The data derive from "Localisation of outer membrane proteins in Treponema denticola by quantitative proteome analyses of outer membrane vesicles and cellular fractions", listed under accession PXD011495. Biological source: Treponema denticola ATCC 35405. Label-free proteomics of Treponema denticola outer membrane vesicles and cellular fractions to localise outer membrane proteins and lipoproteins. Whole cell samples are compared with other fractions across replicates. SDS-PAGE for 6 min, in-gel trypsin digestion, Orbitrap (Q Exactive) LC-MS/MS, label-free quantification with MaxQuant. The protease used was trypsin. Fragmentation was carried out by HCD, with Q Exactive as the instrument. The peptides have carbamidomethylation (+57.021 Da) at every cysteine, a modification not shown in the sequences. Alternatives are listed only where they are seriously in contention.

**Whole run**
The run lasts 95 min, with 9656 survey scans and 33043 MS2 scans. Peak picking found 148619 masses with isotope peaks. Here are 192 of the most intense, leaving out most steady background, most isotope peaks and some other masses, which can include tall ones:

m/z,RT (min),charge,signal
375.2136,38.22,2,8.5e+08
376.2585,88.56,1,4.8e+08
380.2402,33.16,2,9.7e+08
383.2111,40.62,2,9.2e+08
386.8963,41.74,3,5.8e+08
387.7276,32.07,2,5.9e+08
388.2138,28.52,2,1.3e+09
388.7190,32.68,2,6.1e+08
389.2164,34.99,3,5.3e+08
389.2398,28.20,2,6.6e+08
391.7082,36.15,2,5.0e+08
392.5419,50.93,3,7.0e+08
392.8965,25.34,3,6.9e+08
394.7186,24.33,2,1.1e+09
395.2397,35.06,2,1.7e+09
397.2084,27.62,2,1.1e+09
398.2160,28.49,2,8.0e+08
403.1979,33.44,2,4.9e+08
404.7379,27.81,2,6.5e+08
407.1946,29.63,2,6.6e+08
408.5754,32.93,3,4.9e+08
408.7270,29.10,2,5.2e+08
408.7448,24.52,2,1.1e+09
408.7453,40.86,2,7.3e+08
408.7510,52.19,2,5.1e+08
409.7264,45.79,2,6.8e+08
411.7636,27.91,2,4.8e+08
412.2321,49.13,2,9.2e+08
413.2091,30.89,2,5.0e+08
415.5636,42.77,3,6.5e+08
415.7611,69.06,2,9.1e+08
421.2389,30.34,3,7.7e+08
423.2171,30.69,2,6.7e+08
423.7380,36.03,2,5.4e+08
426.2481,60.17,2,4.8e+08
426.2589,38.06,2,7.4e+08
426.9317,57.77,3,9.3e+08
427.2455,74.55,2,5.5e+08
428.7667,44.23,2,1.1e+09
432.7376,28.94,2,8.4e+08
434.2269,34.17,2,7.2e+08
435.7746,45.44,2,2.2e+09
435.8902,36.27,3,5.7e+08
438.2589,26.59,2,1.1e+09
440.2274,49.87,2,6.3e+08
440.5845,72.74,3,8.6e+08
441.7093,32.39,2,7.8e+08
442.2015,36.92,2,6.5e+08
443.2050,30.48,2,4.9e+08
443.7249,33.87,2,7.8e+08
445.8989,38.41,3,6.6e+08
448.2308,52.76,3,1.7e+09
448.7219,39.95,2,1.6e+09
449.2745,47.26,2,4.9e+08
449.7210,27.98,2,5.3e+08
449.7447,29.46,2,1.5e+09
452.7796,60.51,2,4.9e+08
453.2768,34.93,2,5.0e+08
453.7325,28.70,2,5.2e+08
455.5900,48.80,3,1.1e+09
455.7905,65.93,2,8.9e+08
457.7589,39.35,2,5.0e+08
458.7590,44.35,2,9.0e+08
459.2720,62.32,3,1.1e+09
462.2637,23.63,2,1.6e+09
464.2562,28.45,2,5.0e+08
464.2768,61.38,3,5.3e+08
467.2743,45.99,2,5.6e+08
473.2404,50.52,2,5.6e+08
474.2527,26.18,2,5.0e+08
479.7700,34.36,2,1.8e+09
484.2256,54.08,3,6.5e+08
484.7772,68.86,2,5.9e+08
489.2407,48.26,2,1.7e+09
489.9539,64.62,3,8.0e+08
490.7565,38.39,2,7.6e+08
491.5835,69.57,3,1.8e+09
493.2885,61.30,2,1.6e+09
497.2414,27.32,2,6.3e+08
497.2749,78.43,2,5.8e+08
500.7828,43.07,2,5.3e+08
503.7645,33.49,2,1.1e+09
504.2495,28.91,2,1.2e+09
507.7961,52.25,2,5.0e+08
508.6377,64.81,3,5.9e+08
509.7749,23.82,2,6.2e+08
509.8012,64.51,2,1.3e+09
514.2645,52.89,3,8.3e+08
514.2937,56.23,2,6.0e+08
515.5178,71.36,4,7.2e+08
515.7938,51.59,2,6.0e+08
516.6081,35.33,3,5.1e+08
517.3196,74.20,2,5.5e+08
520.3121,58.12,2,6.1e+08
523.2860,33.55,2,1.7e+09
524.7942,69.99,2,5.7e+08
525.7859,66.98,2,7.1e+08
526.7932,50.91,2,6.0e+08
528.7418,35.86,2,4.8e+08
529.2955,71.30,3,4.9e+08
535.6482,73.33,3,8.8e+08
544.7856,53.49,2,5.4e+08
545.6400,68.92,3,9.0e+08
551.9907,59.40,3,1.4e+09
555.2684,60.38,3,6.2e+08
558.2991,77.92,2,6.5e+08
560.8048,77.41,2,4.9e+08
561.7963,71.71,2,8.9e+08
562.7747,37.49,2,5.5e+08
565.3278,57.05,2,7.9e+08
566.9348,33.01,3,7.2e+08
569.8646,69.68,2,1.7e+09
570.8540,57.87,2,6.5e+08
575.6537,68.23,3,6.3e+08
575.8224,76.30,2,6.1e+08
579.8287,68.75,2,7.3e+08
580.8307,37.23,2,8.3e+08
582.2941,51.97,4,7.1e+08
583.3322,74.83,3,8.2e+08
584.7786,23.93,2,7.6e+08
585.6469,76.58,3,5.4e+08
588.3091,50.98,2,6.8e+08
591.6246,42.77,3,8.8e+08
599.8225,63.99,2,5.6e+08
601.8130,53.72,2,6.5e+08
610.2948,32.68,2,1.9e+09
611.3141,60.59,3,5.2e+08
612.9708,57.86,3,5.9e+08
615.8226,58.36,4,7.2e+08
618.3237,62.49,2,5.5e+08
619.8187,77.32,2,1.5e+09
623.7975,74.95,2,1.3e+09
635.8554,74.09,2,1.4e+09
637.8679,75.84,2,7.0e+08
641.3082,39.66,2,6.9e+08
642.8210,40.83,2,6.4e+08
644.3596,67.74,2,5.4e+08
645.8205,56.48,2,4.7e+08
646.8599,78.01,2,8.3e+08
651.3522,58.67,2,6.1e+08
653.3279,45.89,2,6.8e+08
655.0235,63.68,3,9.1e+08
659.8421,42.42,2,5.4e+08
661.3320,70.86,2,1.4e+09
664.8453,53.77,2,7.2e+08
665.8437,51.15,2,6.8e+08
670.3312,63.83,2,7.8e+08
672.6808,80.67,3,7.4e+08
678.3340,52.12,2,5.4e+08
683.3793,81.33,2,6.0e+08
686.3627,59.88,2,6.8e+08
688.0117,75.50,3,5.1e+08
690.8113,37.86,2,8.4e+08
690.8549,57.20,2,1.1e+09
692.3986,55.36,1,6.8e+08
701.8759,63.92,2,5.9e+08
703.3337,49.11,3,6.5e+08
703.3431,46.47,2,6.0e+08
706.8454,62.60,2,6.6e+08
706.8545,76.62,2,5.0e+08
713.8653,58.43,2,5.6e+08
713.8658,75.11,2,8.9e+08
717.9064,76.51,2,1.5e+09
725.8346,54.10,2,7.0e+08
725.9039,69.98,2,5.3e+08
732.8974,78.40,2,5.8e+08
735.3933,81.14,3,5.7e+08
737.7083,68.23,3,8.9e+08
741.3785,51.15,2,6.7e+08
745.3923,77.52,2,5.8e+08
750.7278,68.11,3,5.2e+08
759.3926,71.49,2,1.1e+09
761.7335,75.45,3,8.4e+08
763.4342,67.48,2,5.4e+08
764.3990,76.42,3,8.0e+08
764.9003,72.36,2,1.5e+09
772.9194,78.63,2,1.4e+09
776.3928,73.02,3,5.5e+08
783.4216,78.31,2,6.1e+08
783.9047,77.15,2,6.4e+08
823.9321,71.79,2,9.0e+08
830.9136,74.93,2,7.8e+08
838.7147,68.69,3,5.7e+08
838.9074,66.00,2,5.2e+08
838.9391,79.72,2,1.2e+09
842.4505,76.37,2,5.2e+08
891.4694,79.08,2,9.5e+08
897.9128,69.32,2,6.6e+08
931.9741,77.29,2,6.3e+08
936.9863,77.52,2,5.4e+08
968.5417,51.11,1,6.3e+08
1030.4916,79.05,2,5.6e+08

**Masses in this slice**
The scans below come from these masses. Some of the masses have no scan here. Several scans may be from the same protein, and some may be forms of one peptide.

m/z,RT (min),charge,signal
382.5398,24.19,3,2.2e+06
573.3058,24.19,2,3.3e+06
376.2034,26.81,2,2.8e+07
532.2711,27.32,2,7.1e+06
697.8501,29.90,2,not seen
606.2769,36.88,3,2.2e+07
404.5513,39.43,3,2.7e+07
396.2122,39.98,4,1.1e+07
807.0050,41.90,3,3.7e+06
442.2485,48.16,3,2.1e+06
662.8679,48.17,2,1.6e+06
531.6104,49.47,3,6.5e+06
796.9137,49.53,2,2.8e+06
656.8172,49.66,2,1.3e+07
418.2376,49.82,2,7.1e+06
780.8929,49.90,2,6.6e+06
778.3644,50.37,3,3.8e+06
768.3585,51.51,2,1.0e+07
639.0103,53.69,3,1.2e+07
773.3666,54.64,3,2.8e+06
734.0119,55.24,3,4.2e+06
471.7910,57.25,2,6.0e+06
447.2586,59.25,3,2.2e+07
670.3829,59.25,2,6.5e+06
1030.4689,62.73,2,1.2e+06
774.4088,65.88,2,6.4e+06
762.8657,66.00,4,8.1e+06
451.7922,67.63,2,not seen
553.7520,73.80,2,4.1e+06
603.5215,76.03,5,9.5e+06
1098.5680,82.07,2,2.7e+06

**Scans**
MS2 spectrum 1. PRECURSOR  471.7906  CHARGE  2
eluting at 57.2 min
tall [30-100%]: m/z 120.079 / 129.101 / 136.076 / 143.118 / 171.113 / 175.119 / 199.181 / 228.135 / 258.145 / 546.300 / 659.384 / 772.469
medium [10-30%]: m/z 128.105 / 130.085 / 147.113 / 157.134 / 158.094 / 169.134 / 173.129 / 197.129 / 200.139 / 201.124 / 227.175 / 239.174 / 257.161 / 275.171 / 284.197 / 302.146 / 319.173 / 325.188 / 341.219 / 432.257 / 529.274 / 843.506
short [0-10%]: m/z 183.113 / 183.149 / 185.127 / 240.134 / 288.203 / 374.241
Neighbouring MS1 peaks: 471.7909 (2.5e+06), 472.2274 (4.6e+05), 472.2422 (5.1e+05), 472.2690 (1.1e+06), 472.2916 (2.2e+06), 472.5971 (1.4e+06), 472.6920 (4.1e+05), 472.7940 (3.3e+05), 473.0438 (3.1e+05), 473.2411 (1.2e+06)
Match: VALINISGR
Confidence in the match: 99%
Alternatives: none found
Protein: Uncharacterized protein (TDE_1930, Q73LD5)
Fragment annotation:
143.118,a2+
157.134,internal AL-CO
158.094,y1-NH3+
171.113,b2+
173.129,internal IS-CO
175.119,y1+
183.113,internal IS-H2O
185.127,internal AL
199.181,internal LI-CO
200.139,internal IN-CO
201.124,internal IS
227.175,internal LI
228.135,internal IN
240.134,internal ISG-H2O
258.145,internal ISG
284.197,b3+
302.146,y3-NH3+
319.173,y3+
341.219,internal LIN
432.257,y4+
529.274,y5-NH3+
546.300,y5+
659.384,y6+
772.469,y7+
843.506,y8+

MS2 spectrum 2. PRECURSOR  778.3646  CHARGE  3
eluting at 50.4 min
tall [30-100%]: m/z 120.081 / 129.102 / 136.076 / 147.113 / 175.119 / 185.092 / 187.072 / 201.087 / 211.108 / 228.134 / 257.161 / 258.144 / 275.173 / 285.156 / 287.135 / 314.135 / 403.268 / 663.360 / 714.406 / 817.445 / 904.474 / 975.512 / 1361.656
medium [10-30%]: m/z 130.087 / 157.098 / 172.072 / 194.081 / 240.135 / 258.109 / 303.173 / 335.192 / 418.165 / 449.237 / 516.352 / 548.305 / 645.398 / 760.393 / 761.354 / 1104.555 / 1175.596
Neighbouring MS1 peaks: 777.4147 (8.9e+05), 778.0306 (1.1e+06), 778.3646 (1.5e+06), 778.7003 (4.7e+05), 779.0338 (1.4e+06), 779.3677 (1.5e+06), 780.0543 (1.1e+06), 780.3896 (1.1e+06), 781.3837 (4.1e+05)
Match: VQTGQM(ox)YFGEAEASGDELKQK selected as M+1
Confidence in the match: 98%
Alternatives: none found
Protein: Uncharacterized protein (TDE_1930, Q73LD5)
Fragment annotation:
120.081,F immonium
129.102,y1-H2O+
130.087,y1-NH3+
136.076,Y immonium
147.113,y1+
187.072,internal GE
201.087,internal EA
211.108,b2-NH3+
228.134,b2+
257.161,y2-H2O+
258.109,internal GEA
258.144,y2-NH3+
275.173,y2+
287.135,internal QTG
403.268,y3+
516.352,y4+
645.398,y5+
817.445,y7+
904.474,y8+
975.512,y9+
1104.555,y10+
1175.596,y11+
1361.656,y13+

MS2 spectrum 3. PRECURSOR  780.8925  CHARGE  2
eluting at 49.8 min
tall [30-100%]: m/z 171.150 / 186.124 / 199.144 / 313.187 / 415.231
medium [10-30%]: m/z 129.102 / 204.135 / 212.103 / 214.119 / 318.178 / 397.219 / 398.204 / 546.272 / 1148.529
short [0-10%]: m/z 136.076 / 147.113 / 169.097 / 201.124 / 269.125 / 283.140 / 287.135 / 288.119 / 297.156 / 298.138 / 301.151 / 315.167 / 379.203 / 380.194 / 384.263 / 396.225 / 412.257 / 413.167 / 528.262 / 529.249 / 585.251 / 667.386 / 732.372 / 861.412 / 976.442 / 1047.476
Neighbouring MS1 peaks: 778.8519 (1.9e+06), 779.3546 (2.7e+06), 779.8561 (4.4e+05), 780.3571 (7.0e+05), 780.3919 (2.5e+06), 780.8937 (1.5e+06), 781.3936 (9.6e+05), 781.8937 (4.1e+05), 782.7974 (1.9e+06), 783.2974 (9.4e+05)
Match: VVNVTADESVMPNGK selected as M+1
Confidence in the match: 99%
Alternatives: none found
Protein: Flavoredoxin, putative (TDE_0249, Q73R43)
Fragment annotation:
129.102,y1-H2O+
147.113,y1+
171.150,a2+
186.124,y2-H2O+
199.144,b2+
201.124,internal VT
204.135,y2+
212.103,internal PN
214.119,internal VN
269.125,internal PNG
288.119,internal TAD
297.156,internal NVT-H2O
301.151,y3-NH3+
313.187,b3+
315.167,internal NVT
318.178,y3+
384.263,a4+
397.219,y4-H2O+
398.204,y4-NH3+
412.257,b4+
415.231,y4+
529.249,y5-NH3+
546.272,y5+
732.372,y7+
861.412,y8+
976.442,y9+
1047.476,y10+
1148.529,y11+

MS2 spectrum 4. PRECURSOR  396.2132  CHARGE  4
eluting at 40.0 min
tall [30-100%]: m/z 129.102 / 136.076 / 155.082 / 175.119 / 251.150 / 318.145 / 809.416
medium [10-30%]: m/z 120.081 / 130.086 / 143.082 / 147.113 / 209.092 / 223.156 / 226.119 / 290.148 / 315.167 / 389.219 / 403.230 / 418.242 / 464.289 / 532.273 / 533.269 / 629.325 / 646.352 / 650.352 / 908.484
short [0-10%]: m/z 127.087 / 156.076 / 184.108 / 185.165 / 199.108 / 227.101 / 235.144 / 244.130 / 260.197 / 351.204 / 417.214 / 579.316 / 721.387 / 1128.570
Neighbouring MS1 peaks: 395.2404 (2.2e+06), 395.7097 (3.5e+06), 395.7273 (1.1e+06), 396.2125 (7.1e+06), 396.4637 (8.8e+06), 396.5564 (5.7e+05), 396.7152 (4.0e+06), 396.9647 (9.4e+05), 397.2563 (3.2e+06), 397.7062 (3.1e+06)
Match: IDKPGYVYLDKDR
Confidence in the match: 99%
Alternatives: none found
Protein: Uncharacterized protein (TDE_1930, Q73LD5)
Fragment annotation:
136.076,Y immonium
175.119,y1+
290.148,y2+
315.167,y5-NH3++
318.145,internal PGY
417.214,internal PGYV
418.242,y3+
533.269,y4+
629.325,y5-NH3+
646.352,y5+
809.416,y6+
908.484,y7+
1128.570,y9+

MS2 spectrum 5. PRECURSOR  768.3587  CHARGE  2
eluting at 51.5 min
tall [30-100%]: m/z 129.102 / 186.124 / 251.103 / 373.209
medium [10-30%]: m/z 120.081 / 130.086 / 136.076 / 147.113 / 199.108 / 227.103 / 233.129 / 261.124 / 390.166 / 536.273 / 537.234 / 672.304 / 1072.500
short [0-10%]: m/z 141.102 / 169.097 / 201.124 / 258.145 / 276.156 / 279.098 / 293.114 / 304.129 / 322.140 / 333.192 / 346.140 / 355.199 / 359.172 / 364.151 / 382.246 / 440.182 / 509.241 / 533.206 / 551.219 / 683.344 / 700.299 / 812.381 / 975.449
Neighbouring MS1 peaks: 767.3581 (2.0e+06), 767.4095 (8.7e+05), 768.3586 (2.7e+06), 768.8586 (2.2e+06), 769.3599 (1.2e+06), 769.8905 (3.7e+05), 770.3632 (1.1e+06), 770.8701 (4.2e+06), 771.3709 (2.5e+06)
Match: DYGKPYEFYPEK
Confidence in the match: 99%
Alternatives: none found
Protein: Uncharacterized protein (TDE_0467, Q73QH6)
Fragment annotation:
120.081,F immonium
129.102,y1-H2O+
130.086,y1-NH3+
136.076,Y immonium
147.113,y1+
251.103,a2+
258.145,y2-H2O+
276.156,y2+
279.098,b2+
355.199,y3-H2O+
373.209,y3+
390.166,internal PYE
440.182,internal YEF
536.273,y4+
537.234,internal PYEF
683.344,y5+
700.299,internal PYEFY
812.381,y6+
975.449,y7+
1072.500,y8+

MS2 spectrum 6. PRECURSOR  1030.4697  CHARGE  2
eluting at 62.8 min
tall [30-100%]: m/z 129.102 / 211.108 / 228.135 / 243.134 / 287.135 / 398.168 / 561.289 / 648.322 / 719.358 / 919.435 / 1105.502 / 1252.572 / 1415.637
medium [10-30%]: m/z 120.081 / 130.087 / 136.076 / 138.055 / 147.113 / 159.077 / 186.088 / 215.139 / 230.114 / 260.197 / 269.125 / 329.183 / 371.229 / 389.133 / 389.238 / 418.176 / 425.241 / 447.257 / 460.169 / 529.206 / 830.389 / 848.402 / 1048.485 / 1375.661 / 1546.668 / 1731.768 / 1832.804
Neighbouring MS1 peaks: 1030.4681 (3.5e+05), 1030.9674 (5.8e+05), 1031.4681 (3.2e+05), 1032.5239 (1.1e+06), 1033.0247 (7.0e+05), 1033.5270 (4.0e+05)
Match: VQTGQMYFGEAEASGDELK
Confidence in the match: 99%
Alternatives: none found
Protein: Uncharacterized protein (TDE_1930, Q73LD5)
Fragment annotation:
120.081,F immonium
129.102,y1-H2O+
130.087,y1-NH3+
136.076,Y immonium
147.113,y1+
159.077,internal TG
186.088,internal GQ
211.108,b2-NH3+
215.139,internal EL-CO
228.135,b2+
230.114,internal QT
243.134,internal EL
260.197,y2+
269.125,internal QTG-H2O
287.135,internal QTG
329.183,b3+
371.229,y3-H2O+
389.133,internal SGDE
389.238,y3+
418.176,internal TGQM
561.289,y5+
648.322,y6+
719.358,y7+
830.389,y8-H2O+
848.402,y8+
919.435,y9+
1048.485,y10+
1105.502,y11+
1252.572,y12+
1415.637,y13+
1546.668,y14+
1731.768,y16+
1832.804,y17+

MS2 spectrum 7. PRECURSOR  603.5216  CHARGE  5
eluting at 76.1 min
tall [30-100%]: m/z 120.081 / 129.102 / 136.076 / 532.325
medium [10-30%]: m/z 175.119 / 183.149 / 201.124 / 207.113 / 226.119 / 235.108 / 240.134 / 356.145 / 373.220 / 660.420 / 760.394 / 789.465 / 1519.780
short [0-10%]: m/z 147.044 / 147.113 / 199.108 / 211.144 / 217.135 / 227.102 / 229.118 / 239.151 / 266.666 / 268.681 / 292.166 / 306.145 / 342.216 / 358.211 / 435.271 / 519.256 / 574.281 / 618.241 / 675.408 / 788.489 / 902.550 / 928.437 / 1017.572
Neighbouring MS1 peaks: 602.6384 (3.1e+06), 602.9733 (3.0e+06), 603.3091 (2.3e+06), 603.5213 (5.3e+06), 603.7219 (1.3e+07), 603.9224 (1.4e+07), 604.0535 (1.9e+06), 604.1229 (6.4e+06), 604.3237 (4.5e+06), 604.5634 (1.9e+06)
Match: YPQKPLFTDIYKPEEFDLEKPFLR
Confidence in the match: 90%
Alternatives: none found
Protein: Uncharacterized protein (TDE_1930, Q73LD5)
Fragment annotation:
120.081,F immonium
136.076,Y immonium
175.119,y1+
183.149,internal PL-CO
199.108,internal PE-CO
201.124,internal DI-CO
211.144,internal PL
226.119,internal PQ
227.102,internal PE
229.118,internal DI
266.666,y4++
292.166,internal YK
356.145,internal PEE
358.211,internal PLF
435.271,y3+
532.325,y4+
618.241,internal PEEFD
660.420,y5+
760.394,y12++
789.465,y6+
902.550,y7+
1017.572,y8+
1519.780,y12+

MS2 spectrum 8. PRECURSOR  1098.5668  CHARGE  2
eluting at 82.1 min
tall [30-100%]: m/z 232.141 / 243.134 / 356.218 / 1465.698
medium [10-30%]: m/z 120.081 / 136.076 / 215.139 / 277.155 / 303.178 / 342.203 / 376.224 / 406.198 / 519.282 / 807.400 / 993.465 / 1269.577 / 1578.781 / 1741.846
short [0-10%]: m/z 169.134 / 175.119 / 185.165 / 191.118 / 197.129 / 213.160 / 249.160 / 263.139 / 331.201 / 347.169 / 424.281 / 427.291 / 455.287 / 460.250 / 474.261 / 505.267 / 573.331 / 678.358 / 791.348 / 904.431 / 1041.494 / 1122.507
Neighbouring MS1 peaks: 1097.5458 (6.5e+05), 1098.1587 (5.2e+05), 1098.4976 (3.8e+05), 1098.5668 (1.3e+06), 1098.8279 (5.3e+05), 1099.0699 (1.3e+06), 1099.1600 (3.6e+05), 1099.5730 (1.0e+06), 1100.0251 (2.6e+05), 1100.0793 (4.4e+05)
Match: LELVYLPVFEADEFALDGR
Confidence in the match: 99%
Alternatives: none found
Protein: Uncharacterized protein (TDE_0467, Q73QH6)
Fragment annotation:
120.081,F immonium
136.076,Y immonium
169.134,internal PV-CO
175.119,y1+
185.165,internal LV-CO
197.129,internal PV
213.160,internal LV
215.139,a2+
232.141,y2+
243.134,b2+
249.160,internal YL-CO
263.139,internal VY
277.155,internal YL
342.203,internal ELV
347.169,y3+
356.218,b3+
376.224,internal LVY
427.291,a4+
455.287,b4+
460.250,y4+
505.267,internal ELVY
678.358,y6+
807.400,y7+
993.465,y9+
1122.507,y10+
1269.577,y11+
1465.698,y13+
1578.781,y14+
1741.846,y15+

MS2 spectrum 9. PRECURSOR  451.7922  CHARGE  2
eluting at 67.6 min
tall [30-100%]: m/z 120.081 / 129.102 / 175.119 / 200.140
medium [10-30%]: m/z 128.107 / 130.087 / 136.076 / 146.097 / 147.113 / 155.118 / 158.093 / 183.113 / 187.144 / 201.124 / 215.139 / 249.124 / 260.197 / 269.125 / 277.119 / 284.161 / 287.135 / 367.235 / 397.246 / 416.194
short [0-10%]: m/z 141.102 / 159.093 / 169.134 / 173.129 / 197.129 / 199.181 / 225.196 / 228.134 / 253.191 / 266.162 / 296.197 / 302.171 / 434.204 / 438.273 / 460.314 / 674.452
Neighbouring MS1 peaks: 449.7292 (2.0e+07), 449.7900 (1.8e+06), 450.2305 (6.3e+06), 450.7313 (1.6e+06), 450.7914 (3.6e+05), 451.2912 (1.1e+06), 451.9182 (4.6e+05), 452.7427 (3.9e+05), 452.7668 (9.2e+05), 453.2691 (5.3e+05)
Match: NLTLSLIK selected as M+1
Confidence in the match: 98%
Alternatives: none found
Protein: Uncharacterized protein (TDE_1930, Q73LD5)
Fragment annotation:
129.102,y1-H2O+
130.087,y1-NH3+
147.113,y1+
200.140,a2+
228.134,b2+
260.197,y2+
460.314,y4+
674.452,y6+

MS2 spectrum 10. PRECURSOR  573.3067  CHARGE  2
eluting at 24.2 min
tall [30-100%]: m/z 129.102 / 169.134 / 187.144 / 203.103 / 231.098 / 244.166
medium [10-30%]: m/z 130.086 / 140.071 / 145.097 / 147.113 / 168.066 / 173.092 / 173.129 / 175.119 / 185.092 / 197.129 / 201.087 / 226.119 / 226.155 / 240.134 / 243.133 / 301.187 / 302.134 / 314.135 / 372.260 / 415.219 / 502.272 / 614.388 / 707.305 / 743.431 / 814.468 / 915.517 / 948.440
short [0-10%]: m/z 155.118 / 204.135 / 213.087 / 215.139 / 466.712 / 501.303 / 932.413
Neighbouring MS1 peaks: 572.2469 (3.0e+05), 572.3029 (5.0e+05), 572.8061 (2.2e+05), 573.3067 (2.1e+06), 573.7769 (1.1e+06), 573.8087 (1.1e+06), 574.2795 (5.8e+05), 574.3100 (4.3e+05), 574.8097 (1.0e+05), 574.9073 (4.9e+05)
Match: TETAELEKPK
Confidence in the match: 99%
Alternatives: none found
Protein: Uncharacterized protein (TDE_2240, Q73KH8)
Fragment annotation:
129.102,y1-H2O+
130.086,y1-NH3+
147.113,y1+
203.103,a2+
213.087,b2-H2O+
226.155,y2-H2O+
231.098,b2+
244.166,y2+
302.134,internal ETA
314.135,b3-H2O+
372.260,y3+
415.219,internal TAEL
501.303,y4+
614.388,y5+
743.431,y6+
814.468,y7+
915.517,y8+

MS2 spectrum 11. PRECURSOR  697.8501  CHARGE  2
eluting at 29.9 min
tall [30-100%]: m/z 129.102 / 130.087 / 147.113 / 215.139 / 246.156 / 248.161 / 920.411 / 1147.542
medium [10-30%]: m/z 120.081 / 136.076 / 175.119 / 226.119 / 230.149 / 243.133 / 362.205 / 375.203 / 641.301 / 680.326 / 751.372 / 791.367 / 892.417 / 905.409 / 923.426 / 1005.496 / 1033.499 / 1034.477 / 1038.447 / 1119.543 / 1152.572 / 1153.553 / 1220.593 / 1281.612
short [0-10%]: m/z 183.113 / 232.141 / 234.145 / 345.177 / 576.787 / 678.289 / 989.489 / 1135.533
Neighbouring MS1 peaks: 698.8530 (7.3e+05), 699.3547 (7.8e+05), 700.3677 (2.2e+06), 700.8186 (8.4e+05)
Match: IEYNRDEINTK
Confidence in the match: 99%
Alternatives: none found
Protein: Uncharacterized protein (TDE_1553, Q73MF5)
Fragment annotation:
129.102,y1-H2O+
130.087,y1-NH3+
136.076,Y immonium
147.113,y1+
215.139,a2+
230.149,y2-H2O+
243.133,b2+
248.161,y2+
345.177,y3-NH3+
362.205,y3+
576.787,y9++
791.367,b6+
892.417,a7+
920.411,b7+
1005.496,a8+
1033.499,b8+
1119.543,a9+
1135.533,y9-NH3+
1147.542,b9+
1152.572,y9+
1281.612,y10+

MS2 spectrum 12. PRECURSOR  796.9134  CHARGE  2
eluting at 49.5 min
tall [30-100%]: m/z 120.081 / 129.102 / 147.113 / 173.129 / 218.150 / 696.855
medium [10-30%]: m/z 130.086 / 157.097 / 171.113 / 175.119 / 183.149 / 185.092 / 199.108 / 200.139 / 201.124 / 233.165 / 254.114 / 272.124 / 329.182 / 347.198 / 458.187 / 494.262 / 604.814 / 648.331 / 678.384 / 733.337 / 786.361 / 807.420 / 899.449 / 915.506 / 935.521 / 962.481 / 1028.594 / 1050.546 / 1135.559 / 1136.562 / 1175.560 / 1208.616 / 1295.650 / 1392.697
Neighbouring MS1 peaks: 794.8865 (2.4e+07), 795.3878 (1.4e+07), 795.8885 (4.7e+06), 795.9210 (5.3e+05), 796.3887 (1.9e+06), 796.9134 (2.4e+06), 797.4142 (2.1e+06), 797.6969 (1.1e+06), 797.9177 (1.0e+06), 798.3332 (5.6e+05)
Match: SLPSSADKEALFEAK
Confidence in the match: 99%
Alternatives: none found
Protein: Uncharacterized protein (TDE_0467, Q73QH6)
Fragment annotation:
120.081,F immonium
129.102,y1-H2O+
130.086,y1-NH3+
147.113,y1+
157.097,internal PS-CO
173.129,a2+
185.092,internal PS
200.139,y2-H2O+
201.124,b2+
218.150,y2+
254.114,internal PSS-H2O
272.124,internal PSS
329.182,y3-H2O+
347.198,y3+
458.187,internal PSSAD
494.262,y4+
604.814,y11++
648.331,y12++
678.384,y6+
696.855,y13++
807.420,y7+
935.521,y8+
1050.546,y9+
1208.616,y11+
1295.650,y12+
1392.697,y13+

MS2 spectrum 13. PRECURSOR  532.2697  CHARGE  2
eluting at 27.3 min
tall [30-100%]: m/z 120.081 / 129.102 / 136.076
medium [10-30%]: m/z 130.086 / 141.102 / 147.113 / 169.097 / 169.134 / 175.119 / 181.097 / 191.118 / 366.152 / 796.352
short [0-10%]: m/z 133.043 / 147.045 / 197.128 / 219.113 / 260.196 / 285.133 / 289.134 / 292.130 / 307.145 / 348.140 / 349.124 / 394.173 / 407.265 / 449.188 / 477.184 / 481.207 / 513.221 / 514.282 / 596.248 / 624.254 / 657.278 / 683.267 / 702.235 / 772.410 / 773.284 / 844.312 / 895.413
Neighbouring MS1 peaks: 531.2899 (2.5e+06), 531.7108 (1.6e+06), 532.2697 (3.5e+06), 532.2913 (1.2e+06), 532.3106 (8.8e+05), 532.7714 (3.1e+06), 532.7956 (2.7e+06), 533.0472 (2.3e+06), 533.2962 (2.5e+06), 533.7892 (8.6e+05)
Match: YQNNHFIK
Confidence in the match: 98%
Alternatives: none found
Protein: Uncharacterized protein (TDE_0467, Q73QH6)
Fragment annotation:
120.081,F immonium
129.102,y1-H2O+
130.086,y1-NH3+
136.076,Y immonium
147.113,y1+
260.196,y2+
285.133,internal HF
292.130,b2+
366.152,internal NNH
407.265,y3+
513.221,internal NNHF
657.278,b5+
772.410,y6+

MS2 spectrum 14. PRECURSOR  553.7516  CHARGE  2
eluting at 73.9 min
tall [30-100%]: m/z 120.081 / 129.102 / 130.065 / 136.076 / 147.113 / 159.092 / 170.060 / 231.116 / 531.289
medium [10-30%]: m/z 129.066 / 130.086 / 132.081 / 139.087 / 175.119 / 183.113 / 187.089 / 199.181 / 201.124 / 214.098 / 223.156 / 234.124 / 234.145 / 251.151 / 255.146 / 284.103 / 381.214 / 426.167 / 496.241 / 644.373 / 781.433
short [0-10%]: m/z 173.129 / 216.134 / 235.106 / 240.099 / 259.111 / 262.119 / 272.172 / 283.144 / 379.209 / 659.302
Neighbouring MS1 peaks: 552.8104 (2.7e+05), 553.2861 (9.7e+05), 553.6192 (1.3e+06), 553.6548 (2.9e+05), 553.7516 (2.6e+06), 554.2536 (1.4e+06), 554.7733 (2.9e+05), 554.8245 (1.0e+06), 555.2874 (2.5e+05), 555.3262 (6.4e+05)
Match: WNFYDFSK
Confidence in the match: 99%
Alternatives: none found
Protein: Uncharacterized protein (TDE_2240, Q73KH8)
Fragment annotation:
120.081,F immonium
129.102,y1-H2O+
130.086,y1-NH3+
136.076,Y immonium
147.113,y1+
159.092,W immonium
216.134,y2-H2O+
234.145,y2+
284.103,b2-NH3+
381.214,y3+
426.167,internal FYD
496.241,y4+
659.302,y5+

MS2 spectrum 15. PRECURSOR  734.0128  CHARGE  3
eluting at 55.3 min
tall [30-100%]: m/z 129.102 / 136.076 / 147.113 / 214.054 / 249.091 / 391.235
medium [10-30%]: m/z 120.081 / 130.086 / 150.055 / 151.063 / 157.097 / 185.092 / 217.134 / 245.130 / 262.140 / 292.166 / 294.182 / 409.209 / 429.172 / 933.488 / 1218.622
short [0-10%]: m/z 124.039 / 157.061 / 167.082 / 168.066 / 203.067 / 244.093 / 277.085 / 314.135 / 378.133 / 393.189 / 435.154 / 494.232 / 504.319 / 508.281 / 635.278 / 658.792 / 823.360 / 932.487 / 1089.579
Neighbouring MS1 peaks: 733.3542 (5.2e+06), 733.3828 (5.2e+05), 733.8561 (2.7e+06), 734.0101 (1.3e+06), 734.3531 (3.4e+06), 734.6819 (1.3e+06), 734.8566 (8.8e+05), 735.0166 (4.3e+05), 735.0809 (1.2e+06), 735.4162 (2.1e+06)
Match: SDYKPSAHTEAEFTQVFDK
Confidence in the match: 90%
Alternatives: none found
Protein: Uncharacterized protein (TDE_0467, Q73QH6)
Fragment annotation:
120.081,F immonium
129.102,y1-H2O+
130.086,y1-NH3+
136.076,Y immonium
147.113,y1+
203.067,b2+
262.140,y2+
393.189,internal PSAH
409.209,y3+
508.281,y4+
658.792,b12++

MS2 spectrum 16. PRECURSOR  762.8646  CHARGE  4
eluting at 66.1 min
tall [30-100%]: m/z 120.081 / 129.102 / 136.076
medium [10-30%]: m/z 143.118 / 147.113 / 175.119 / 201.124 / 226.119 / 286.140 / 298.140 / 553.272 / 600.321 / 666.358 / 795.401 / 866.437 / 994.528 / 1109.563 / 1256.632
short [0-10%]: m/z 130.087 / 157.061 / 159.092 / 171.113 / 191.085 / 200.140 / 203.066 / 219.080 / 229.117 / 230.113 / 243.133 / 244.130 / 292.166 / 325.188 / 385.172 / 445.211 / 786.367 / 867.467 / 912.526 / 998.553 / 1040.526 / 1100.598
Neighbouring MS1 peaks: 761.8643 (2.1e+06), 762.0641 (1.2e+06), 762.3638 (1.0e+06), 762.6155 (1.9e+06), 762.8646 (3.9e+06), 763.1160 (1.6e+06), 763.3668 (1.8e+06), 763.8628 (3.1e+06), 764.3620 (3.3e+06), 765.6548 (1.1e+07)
Match: SDYKPSAHTEAEFTQVFDKAELTYNR selected as M+1
Confidence in the match: 85%
Alternatives: SDYKPSAHTEAEFTQ(deam)VFDKAELTYNR - 5%
Deamidation and a 13C precursor both add about 1 Da.
Protein: Uncharacterized protein (TDE_0467, Q73QH6)
Fragment annotation for the first candidate:
120.081,F immonium
136.076,Y immonium
175.119,y1+
203.066,b2+
553.272,y4+
666.358,y5+
795.401,y6+
866.437,y7+
994.528,y8+
1109.563,y9+
1256.632,y10+

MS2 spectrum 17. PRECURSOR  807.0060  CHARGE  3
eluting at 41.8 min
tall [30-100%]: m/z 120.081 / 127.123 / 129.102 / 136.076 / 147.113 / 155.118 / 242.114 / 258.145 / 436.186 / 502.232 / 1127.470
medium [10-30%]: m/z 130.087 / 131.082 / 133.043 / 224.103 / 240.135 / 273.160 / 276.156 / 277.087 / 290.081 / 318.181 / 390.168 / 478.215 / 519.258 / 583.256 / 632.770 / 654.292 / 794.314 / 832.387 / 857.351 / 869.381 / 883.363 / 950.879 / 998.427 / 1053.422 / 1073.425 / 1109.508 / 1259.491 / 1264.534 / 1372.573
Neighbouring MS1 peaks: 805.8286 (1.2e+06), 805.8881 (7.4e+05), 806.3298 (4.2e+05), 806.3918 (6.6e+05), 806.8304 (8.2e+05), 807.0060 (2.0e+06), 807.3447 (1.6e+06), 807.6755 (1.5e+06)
Match: no reliable match

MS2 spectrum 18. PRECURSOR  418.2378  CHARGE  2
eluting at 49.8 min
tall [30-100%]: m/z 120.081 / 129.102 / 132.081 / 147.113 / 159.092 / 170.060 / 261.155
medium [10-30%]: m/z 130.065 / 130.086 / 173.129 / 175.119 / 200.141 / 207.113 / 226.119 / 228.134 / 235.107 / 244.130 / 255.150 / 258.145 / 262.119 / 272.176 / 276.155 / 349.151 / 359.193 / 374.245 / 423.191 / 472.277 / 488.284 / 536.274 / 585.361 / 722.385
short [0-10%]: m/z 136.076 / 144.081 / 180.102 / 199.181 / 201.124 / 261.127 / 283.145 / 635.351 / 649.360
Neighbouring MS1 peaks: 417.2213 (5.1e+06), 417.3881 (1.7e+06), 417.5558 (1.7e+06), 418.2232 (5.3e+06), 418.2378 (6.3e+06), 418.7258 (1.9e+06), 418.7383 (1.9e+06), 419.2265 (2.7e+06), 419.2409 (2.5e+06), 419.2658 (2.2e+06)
Match: ISFNLNK
Confidence in the match: 95%
Alternatives: none found
Protein: Iron-sulfur cluster-binding protein (TDE_0727, Q73PR9)
Fragment annotation:
120.081,F immonium
129.102,y1-H2O+
130.086,y1-NH3+
147.113,y1+
173.129,a2+
201.124,b2+
244.130,y2-NH3+
261.155,y2+
349.151,internal SFN
488.284,y4+
635.351,y5+
722.385,y6+

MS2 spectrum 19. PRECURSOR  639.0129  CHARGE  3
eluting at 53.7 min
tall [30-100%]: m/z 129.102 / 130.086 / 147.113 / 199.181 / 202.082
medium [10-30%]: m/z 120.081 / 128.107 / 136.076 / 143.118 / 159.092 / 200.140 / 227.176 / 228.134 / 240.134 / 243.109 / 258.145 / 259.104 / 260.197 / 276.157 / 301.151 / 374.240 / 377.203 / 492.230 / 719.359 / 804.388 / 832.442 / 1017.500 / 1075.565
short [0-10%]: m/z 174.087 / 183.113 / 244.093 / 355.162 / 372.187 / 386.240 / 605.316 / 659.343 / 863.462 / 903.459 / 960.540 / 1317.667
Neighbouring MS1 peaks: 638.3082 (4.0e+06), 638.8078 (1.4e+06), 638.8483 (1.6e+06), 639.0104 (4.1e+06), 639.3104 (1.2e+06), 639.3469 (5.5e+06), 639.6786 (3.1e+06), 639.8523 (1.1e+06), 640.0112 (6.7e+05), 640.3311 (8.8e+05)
Match: LLNSGINQDKLNLDTEK
Confidence in the match: 99%
Alternatives: none found
Protein: Uncharacterized protein (TDE_0467, Q73QH6)
Fragment annotation:
129.102,y1-H2O+
130.086,y1-NH3+
147.113,y1+
174.087,internal NS-CO
199.181,a2+
200.140,internal LN-CO
202.082,internal NS
227.176,b2+
228.134,internal LN
243.109,internal NQ
244.093,internal QD
258.145,y2-H2O+
259.104,internal NSG
276.157,y2+
372.187,internal QDK
377.203,y3+
492.230,y4+
605.316,y5+
659.343,y11++
719.359,y6+
832.442,y7+
960.540,y8+
1075.565,y9+
1317.667,y11+
Further peaks fit a co-eluting peptide: KGDIFNEVNIK (2+), giving y2+ 260.197, b3+ 301.151, y3+ 374.240, b7+ 804.388, y7+ 863.462, b8+ 903.459, b9+ 1017.500

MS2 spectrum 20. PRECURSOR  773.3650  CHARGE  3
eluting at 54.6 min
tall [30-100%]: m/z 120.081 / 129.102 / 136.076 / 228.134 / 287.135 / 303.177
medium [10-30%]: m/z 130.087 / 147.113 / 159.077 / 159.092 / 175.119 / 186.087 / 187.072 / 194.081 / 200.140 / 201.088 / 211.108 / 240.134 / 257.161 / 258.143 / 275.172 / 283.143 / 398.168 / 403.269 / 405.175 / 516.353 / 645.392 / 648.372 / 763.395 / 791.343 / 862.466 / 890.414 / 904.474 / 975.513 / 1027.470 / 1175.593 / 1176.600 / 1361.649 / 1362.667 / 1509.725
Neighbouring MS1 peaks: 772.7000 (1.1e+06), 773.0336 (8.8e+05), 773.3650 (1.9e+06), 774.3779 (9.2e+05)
Match: VQTGQMYFGEAEASGDELKQK selected as M+2
Confidence in the match: 80%
Alternatives: VQTGQ(deam)MYFGEAEASGDELKQK selected as M+1 - 20%
Deamidation and a 13C precursor both add about 1 Da.
Protein: Uncharacterized protein (TDE_1930, Q73LD5)
Fragment annotation for the first candidate:
120.081,F immonium
129.102,y1-H2O+
130.087,y1-NH3+
136.076,Y immonium
147.113,y1+
159.077,internal TG
186.087,internal GQ
187.072,internal GE
200.140,a2+
201.088,internal EA
211.108,b2-NH3+
228.134,b2+
257.161,y2-H2O+
258.143,y2-NH3+
275.172,y2+
287.135,internal QTG
403.269,y3+
405.175,internal FGEA
516.353,y4+
645.392,y5+
791.343,b7-NH3+
904.474,y8+
975.513,y9+
1175.593,y11+
1176.600,y11+ isotope
1361.649,y13+

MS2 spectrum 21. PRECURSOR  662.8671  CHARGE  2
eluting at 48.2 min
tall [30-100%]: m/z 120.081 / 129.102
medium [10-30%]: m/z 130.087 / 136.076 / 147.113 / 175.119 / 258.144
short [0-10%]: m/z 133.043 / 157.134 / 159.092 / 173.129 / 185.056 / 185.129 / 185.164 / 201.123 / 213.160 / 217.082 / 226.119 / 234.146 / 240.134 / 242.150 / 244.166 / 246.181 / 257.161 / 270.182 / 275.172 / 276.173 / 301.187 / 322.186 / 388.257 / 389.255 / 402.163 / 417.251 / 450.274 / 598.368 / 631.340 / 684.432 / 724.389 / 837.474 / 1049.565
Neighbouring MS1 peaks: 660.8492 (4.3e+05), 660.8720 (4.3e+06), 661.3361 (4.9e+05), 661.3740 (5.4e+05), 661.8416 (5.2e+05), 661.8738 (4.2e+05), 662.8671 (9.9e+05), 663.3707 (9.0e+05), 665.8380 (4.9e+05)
Match: FKSENAFLIQK
Confidence in the match: 95%
Alternatives: none found
Protein: Uncharacterized protein (TDE_1930, Q73LD5)
Fragment annotation:
120.081,F immonium
129.102,y1-H2O+
130.087,y1-NH3+
147.113,y1+
257.161,y2-H2O+
258.144,y2-NH3+
275.172,y2+
276.173,b2+
388.257,y3+
402.163,internal SENA
417.251,y7++
1049.565,y9+

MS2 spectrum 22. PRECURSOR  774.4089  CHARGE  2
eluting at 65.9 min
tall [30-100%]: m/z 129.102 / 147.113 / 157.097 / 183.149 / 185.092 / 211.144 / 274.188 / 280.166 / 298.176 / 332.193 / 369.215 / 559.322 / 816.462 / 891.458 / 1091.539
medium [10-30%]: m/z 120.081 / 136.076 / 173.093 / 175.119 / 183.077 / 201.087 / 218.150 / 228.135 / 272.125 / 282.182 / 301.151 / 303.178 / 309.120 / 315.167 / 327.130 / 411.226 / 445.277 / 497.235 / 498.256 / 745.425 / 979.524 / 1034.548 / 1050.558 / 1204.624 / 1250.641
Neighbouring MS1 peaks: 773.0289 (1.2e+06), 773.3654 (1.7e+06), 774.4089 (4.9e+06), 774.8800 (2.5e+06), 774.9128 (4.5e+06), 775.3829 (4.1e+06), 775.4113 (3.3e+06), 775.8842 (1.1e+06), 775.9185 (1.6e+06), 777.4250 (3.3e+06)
Match: SPLAEAYASVNLNAK
Confidence in the match: 99%
Alternatives: none found
Protein: Uncharacterized protein (TDE_0467, Q73QH6)
Fragment annotation:
129.102,y1-H2O+
136.076,Y immonium
147.113,y1+
157.097,a2+
173.093,internal AE-CO
183.077,internal AE-H2O
183.149,internal PL-CO
185.092,b2+
201.087,internal AE
211.144,internal PL
218.150,y2+
228.135,internal NL
272.125,internal AEA
280.166,b3-H2O+
282.182,internal PLA
298.176,b3+
301.151,internal SVN
315.167,y3-NH3+
332.193,y3+
369.215,b4+
411.226,internal PLAE
445.277,y4+
498.256,b5+
559.322,y5+
745.425,y7+
816.462,y8+
979.524,y9+
1050.558,y10+
1250.641,y12+

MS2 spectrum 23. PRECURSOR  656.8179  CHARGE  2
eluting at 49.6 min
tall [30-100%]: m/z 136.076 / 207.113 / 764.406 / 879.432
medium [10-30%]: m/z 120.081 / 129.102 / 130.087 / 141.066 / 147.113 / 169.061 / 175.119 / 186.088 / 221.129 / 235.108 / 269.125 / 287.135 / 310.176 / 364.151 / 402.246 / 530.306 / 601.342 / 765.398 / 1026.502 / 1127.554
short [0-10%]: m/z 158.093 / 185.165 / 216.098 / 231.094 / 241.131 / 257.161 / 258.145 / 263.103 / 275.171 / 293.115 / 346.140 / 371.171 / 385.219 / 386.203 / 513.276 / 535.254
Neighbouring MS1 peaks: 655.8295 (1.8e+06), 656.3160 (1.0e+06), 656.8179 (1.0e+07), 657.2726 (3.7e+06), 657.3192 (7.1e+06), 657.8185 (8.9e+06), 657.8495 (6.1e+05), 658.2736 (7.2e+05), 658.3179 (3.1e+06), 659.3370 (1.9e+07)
Match: ANTFDYAQGGLR
Confidence in the match: 99%
Alternatives: none found
Protein: Uncharacterized protein (TDE_0467, Q73QH6)
Fragment annotation:
120.081,F immonium
136.076,Y immonium
158.093,a2+
169.061,b2-NH3+
175.119,y1+
186.088,b2+
207.113,internal YA-CO
216.098,internal NT
235.108,internal YA
263.103,internal FD
269.125,b3-H2O+
287.135,b3+
346.140,internal TFD-H2O
364.151,internal TFD
385.219,y4-NH3+
402.246,y4+
513.276,y5-NH3+
530.306,y5+
601.342,y6+
764.406,y7+
879.432,y8+
1026.502,y9+
1127.554,y10+

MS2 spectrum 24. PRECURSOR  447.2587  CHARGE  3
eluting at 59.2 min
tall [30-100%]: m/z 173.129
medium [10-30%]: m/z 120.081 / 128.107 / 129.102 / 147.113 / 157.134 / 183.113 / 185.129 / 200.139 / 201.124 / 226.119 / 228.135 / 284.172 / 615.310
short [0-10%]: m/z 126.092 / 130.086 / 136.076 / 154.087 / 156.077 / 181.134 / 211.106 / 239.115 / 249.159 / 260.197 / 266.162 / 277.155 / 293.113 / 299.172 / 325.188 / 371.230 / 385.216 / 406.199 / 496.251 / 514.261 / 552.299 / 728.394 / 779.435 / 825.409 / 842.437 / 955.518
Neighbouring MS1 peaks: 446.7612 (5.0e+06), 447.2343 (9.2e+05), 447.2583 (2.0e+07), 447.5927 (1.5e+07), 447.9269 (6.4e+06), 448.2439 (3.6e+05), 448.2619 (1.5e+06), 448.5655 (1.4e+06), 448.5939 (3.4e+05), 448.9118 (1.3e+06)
Match: SIIALNLTETHK
Confidence in the match: 99%
Alternatives: none found
Protein: Flavoredoxin, putative (TDE_0249, Q73R43)
Fragment annotation:
129.102,y1-H2O+
130.086,y1-NH3+
147.113,y1+
157.134,internal IA-CO
173.129,a2+
183.113,b2-H2O+
185.129,internal IA
200.139,internal LN-CO
201.124,b2+
228.135,internal LN
239.115,internal TH
266.162,y2-H2O+
284.172,y2+
299.172,internal ALN
385.216,y3+
496.251,y4-H2O+
514.261,y4+
615.310,y5+
728.394,y6+
825.409,y7-NH3+
842.437,y7+
955.518,y8+

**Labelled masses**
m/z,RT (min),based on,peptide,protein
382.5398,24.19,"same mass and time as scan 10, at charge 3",TETAELEKPK,Uncharacterized protein (Q73KH8)
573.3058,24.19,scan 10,TETAELEKPK,Uncharacterized protein (Q73KH8)
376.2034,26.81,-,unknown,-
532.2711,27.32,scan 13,YQNNHFIK,Uncharacterized protein (Q73QH6)
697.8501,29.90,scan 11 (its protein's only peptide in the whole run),IEYNRDEINTK,Uncharacterized protein (Q73MF5) (rests on one peptide)
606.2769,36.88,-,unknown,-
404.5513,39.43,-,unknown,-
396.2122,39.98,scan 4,IDKPGYVYLDKDR,Uncharacterized protein (Q73LD5)
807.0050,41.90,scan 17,unknown,-
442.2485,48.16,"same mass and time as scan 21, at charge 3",FKSENAFLIQK,Uncharacterized protein (Q73LD5)
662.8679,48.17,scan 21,FKSENAFLIQK,Uncharacterized protein (Q73LD5)
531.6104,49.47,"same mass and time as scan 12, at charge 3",SLPSSADKEALFEAK,Uncharacterized protein (Q73QH6)
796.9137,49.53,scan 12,SLPSSADKEALFEAK,Uncharacterized protein (Q73QH6)
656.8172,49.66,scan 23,ANTFDYAQGGLR,Uncharacterized protein (Q73QH6)
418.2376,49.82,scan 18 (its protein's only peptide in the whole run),ISFNLNK,Iron-sulfur cluster-binding protein (Q73PR9) (rests on one peptide)
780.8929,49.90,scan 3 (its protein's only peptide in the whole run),VVNVTADESVMPNGK selected as M+1,"Flavoredoxin, putative (Q73R43) (rests on one peptide)"
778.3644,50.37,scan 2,VQTGQM(ox)YFGEAEASGDELKQK selected as M+1,Uncharacterized protein (Q73LD5)
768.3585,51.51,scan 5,DYGKPYEFYPEK,Uncharacterized protein (Q73QH6)
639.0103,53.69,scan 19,LLNSGINQDKLNLDTEK,Uncharacterized protein (Q73QH6)
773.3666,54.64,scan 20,VQTGQMYFGEAEASGDELKQK selected as M+2 (uncertain),Uncharacterized protein (Q73LD5)
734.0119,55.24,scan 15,SDYKPSAHTEAEFTQVFDK,Uncharacterized protein (Q73QH6)
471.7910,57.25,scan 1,VALINISGR,Uncharacterized protein (Q73LD5)
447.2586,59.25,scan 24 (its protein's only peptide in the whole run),SIIALNLTETHK,"Flavoredoxin, putative (Q73R43) (rests on one peptide)"
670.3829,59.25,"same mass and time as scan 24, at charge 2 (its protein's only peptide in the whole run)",SIIALNLTETHK,"Flavoredoxin, putative (Q73R43) (rests on one peptide)"
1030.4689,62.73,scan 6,VQTGQMYFGEAEASGDELK,Uncharacterized protein (Q73LD5)
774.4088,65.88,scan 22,SPLAEAYASVNLNAK,Uncharacterized protein (Q73QH6)
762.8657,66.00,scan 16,SDYKPSAHTEAEFTQVFDKAELTYNR selected as M+1,Uncharacterized protein (Q73QH6)
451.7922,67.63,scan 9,NLTLSLIK selected as M+1,Uncharacterized protein (Q73LD5)
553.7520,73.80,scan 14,WNFYDFSK,Uncharacterized protein (Q73KH8)
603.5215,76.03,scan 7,YPQKPLFTDIYKPEEFDLEKPFLR,Uncharacterized protein (Q73LD5)
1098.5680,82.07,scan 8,LELVYLPVFEADEFALDGR,Uncharacterized protein (Q73QH6)

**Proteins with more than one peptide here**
- Scans 1, 2, 4, 6, 7, 9, 20 and 21: 7 peptides of Uncharacterized protein (TDE_1930, Q73LD5). These scans cover residues 46-66, 110-146, 241-249, 293-300 and 344-354 of its 374 residues.
- Scans 3 and 24: 2 peptides of Flavoredoxin, putative (TDE_0249, Q73R43). These scans cover residues 42-53 and 137-151 of its 187 residues.
- Scans 5, 8, 12, 13, 15, 16, 19, 22 and 23: 9 peptides of Uncharacterized protein (TDE_0467, Q73QH6). These scans cover residues 83-97, 158-169, 189-207, 219-233, 244-255, 282-307, 374-390 and 460-467 of its 474 residues.
- Scans 10 and 14: 2 peptides of Uncharacterized protein (TDE_2240, Q73KH8). These scans cover residues 43-52 and 187-194 of its 265 residues.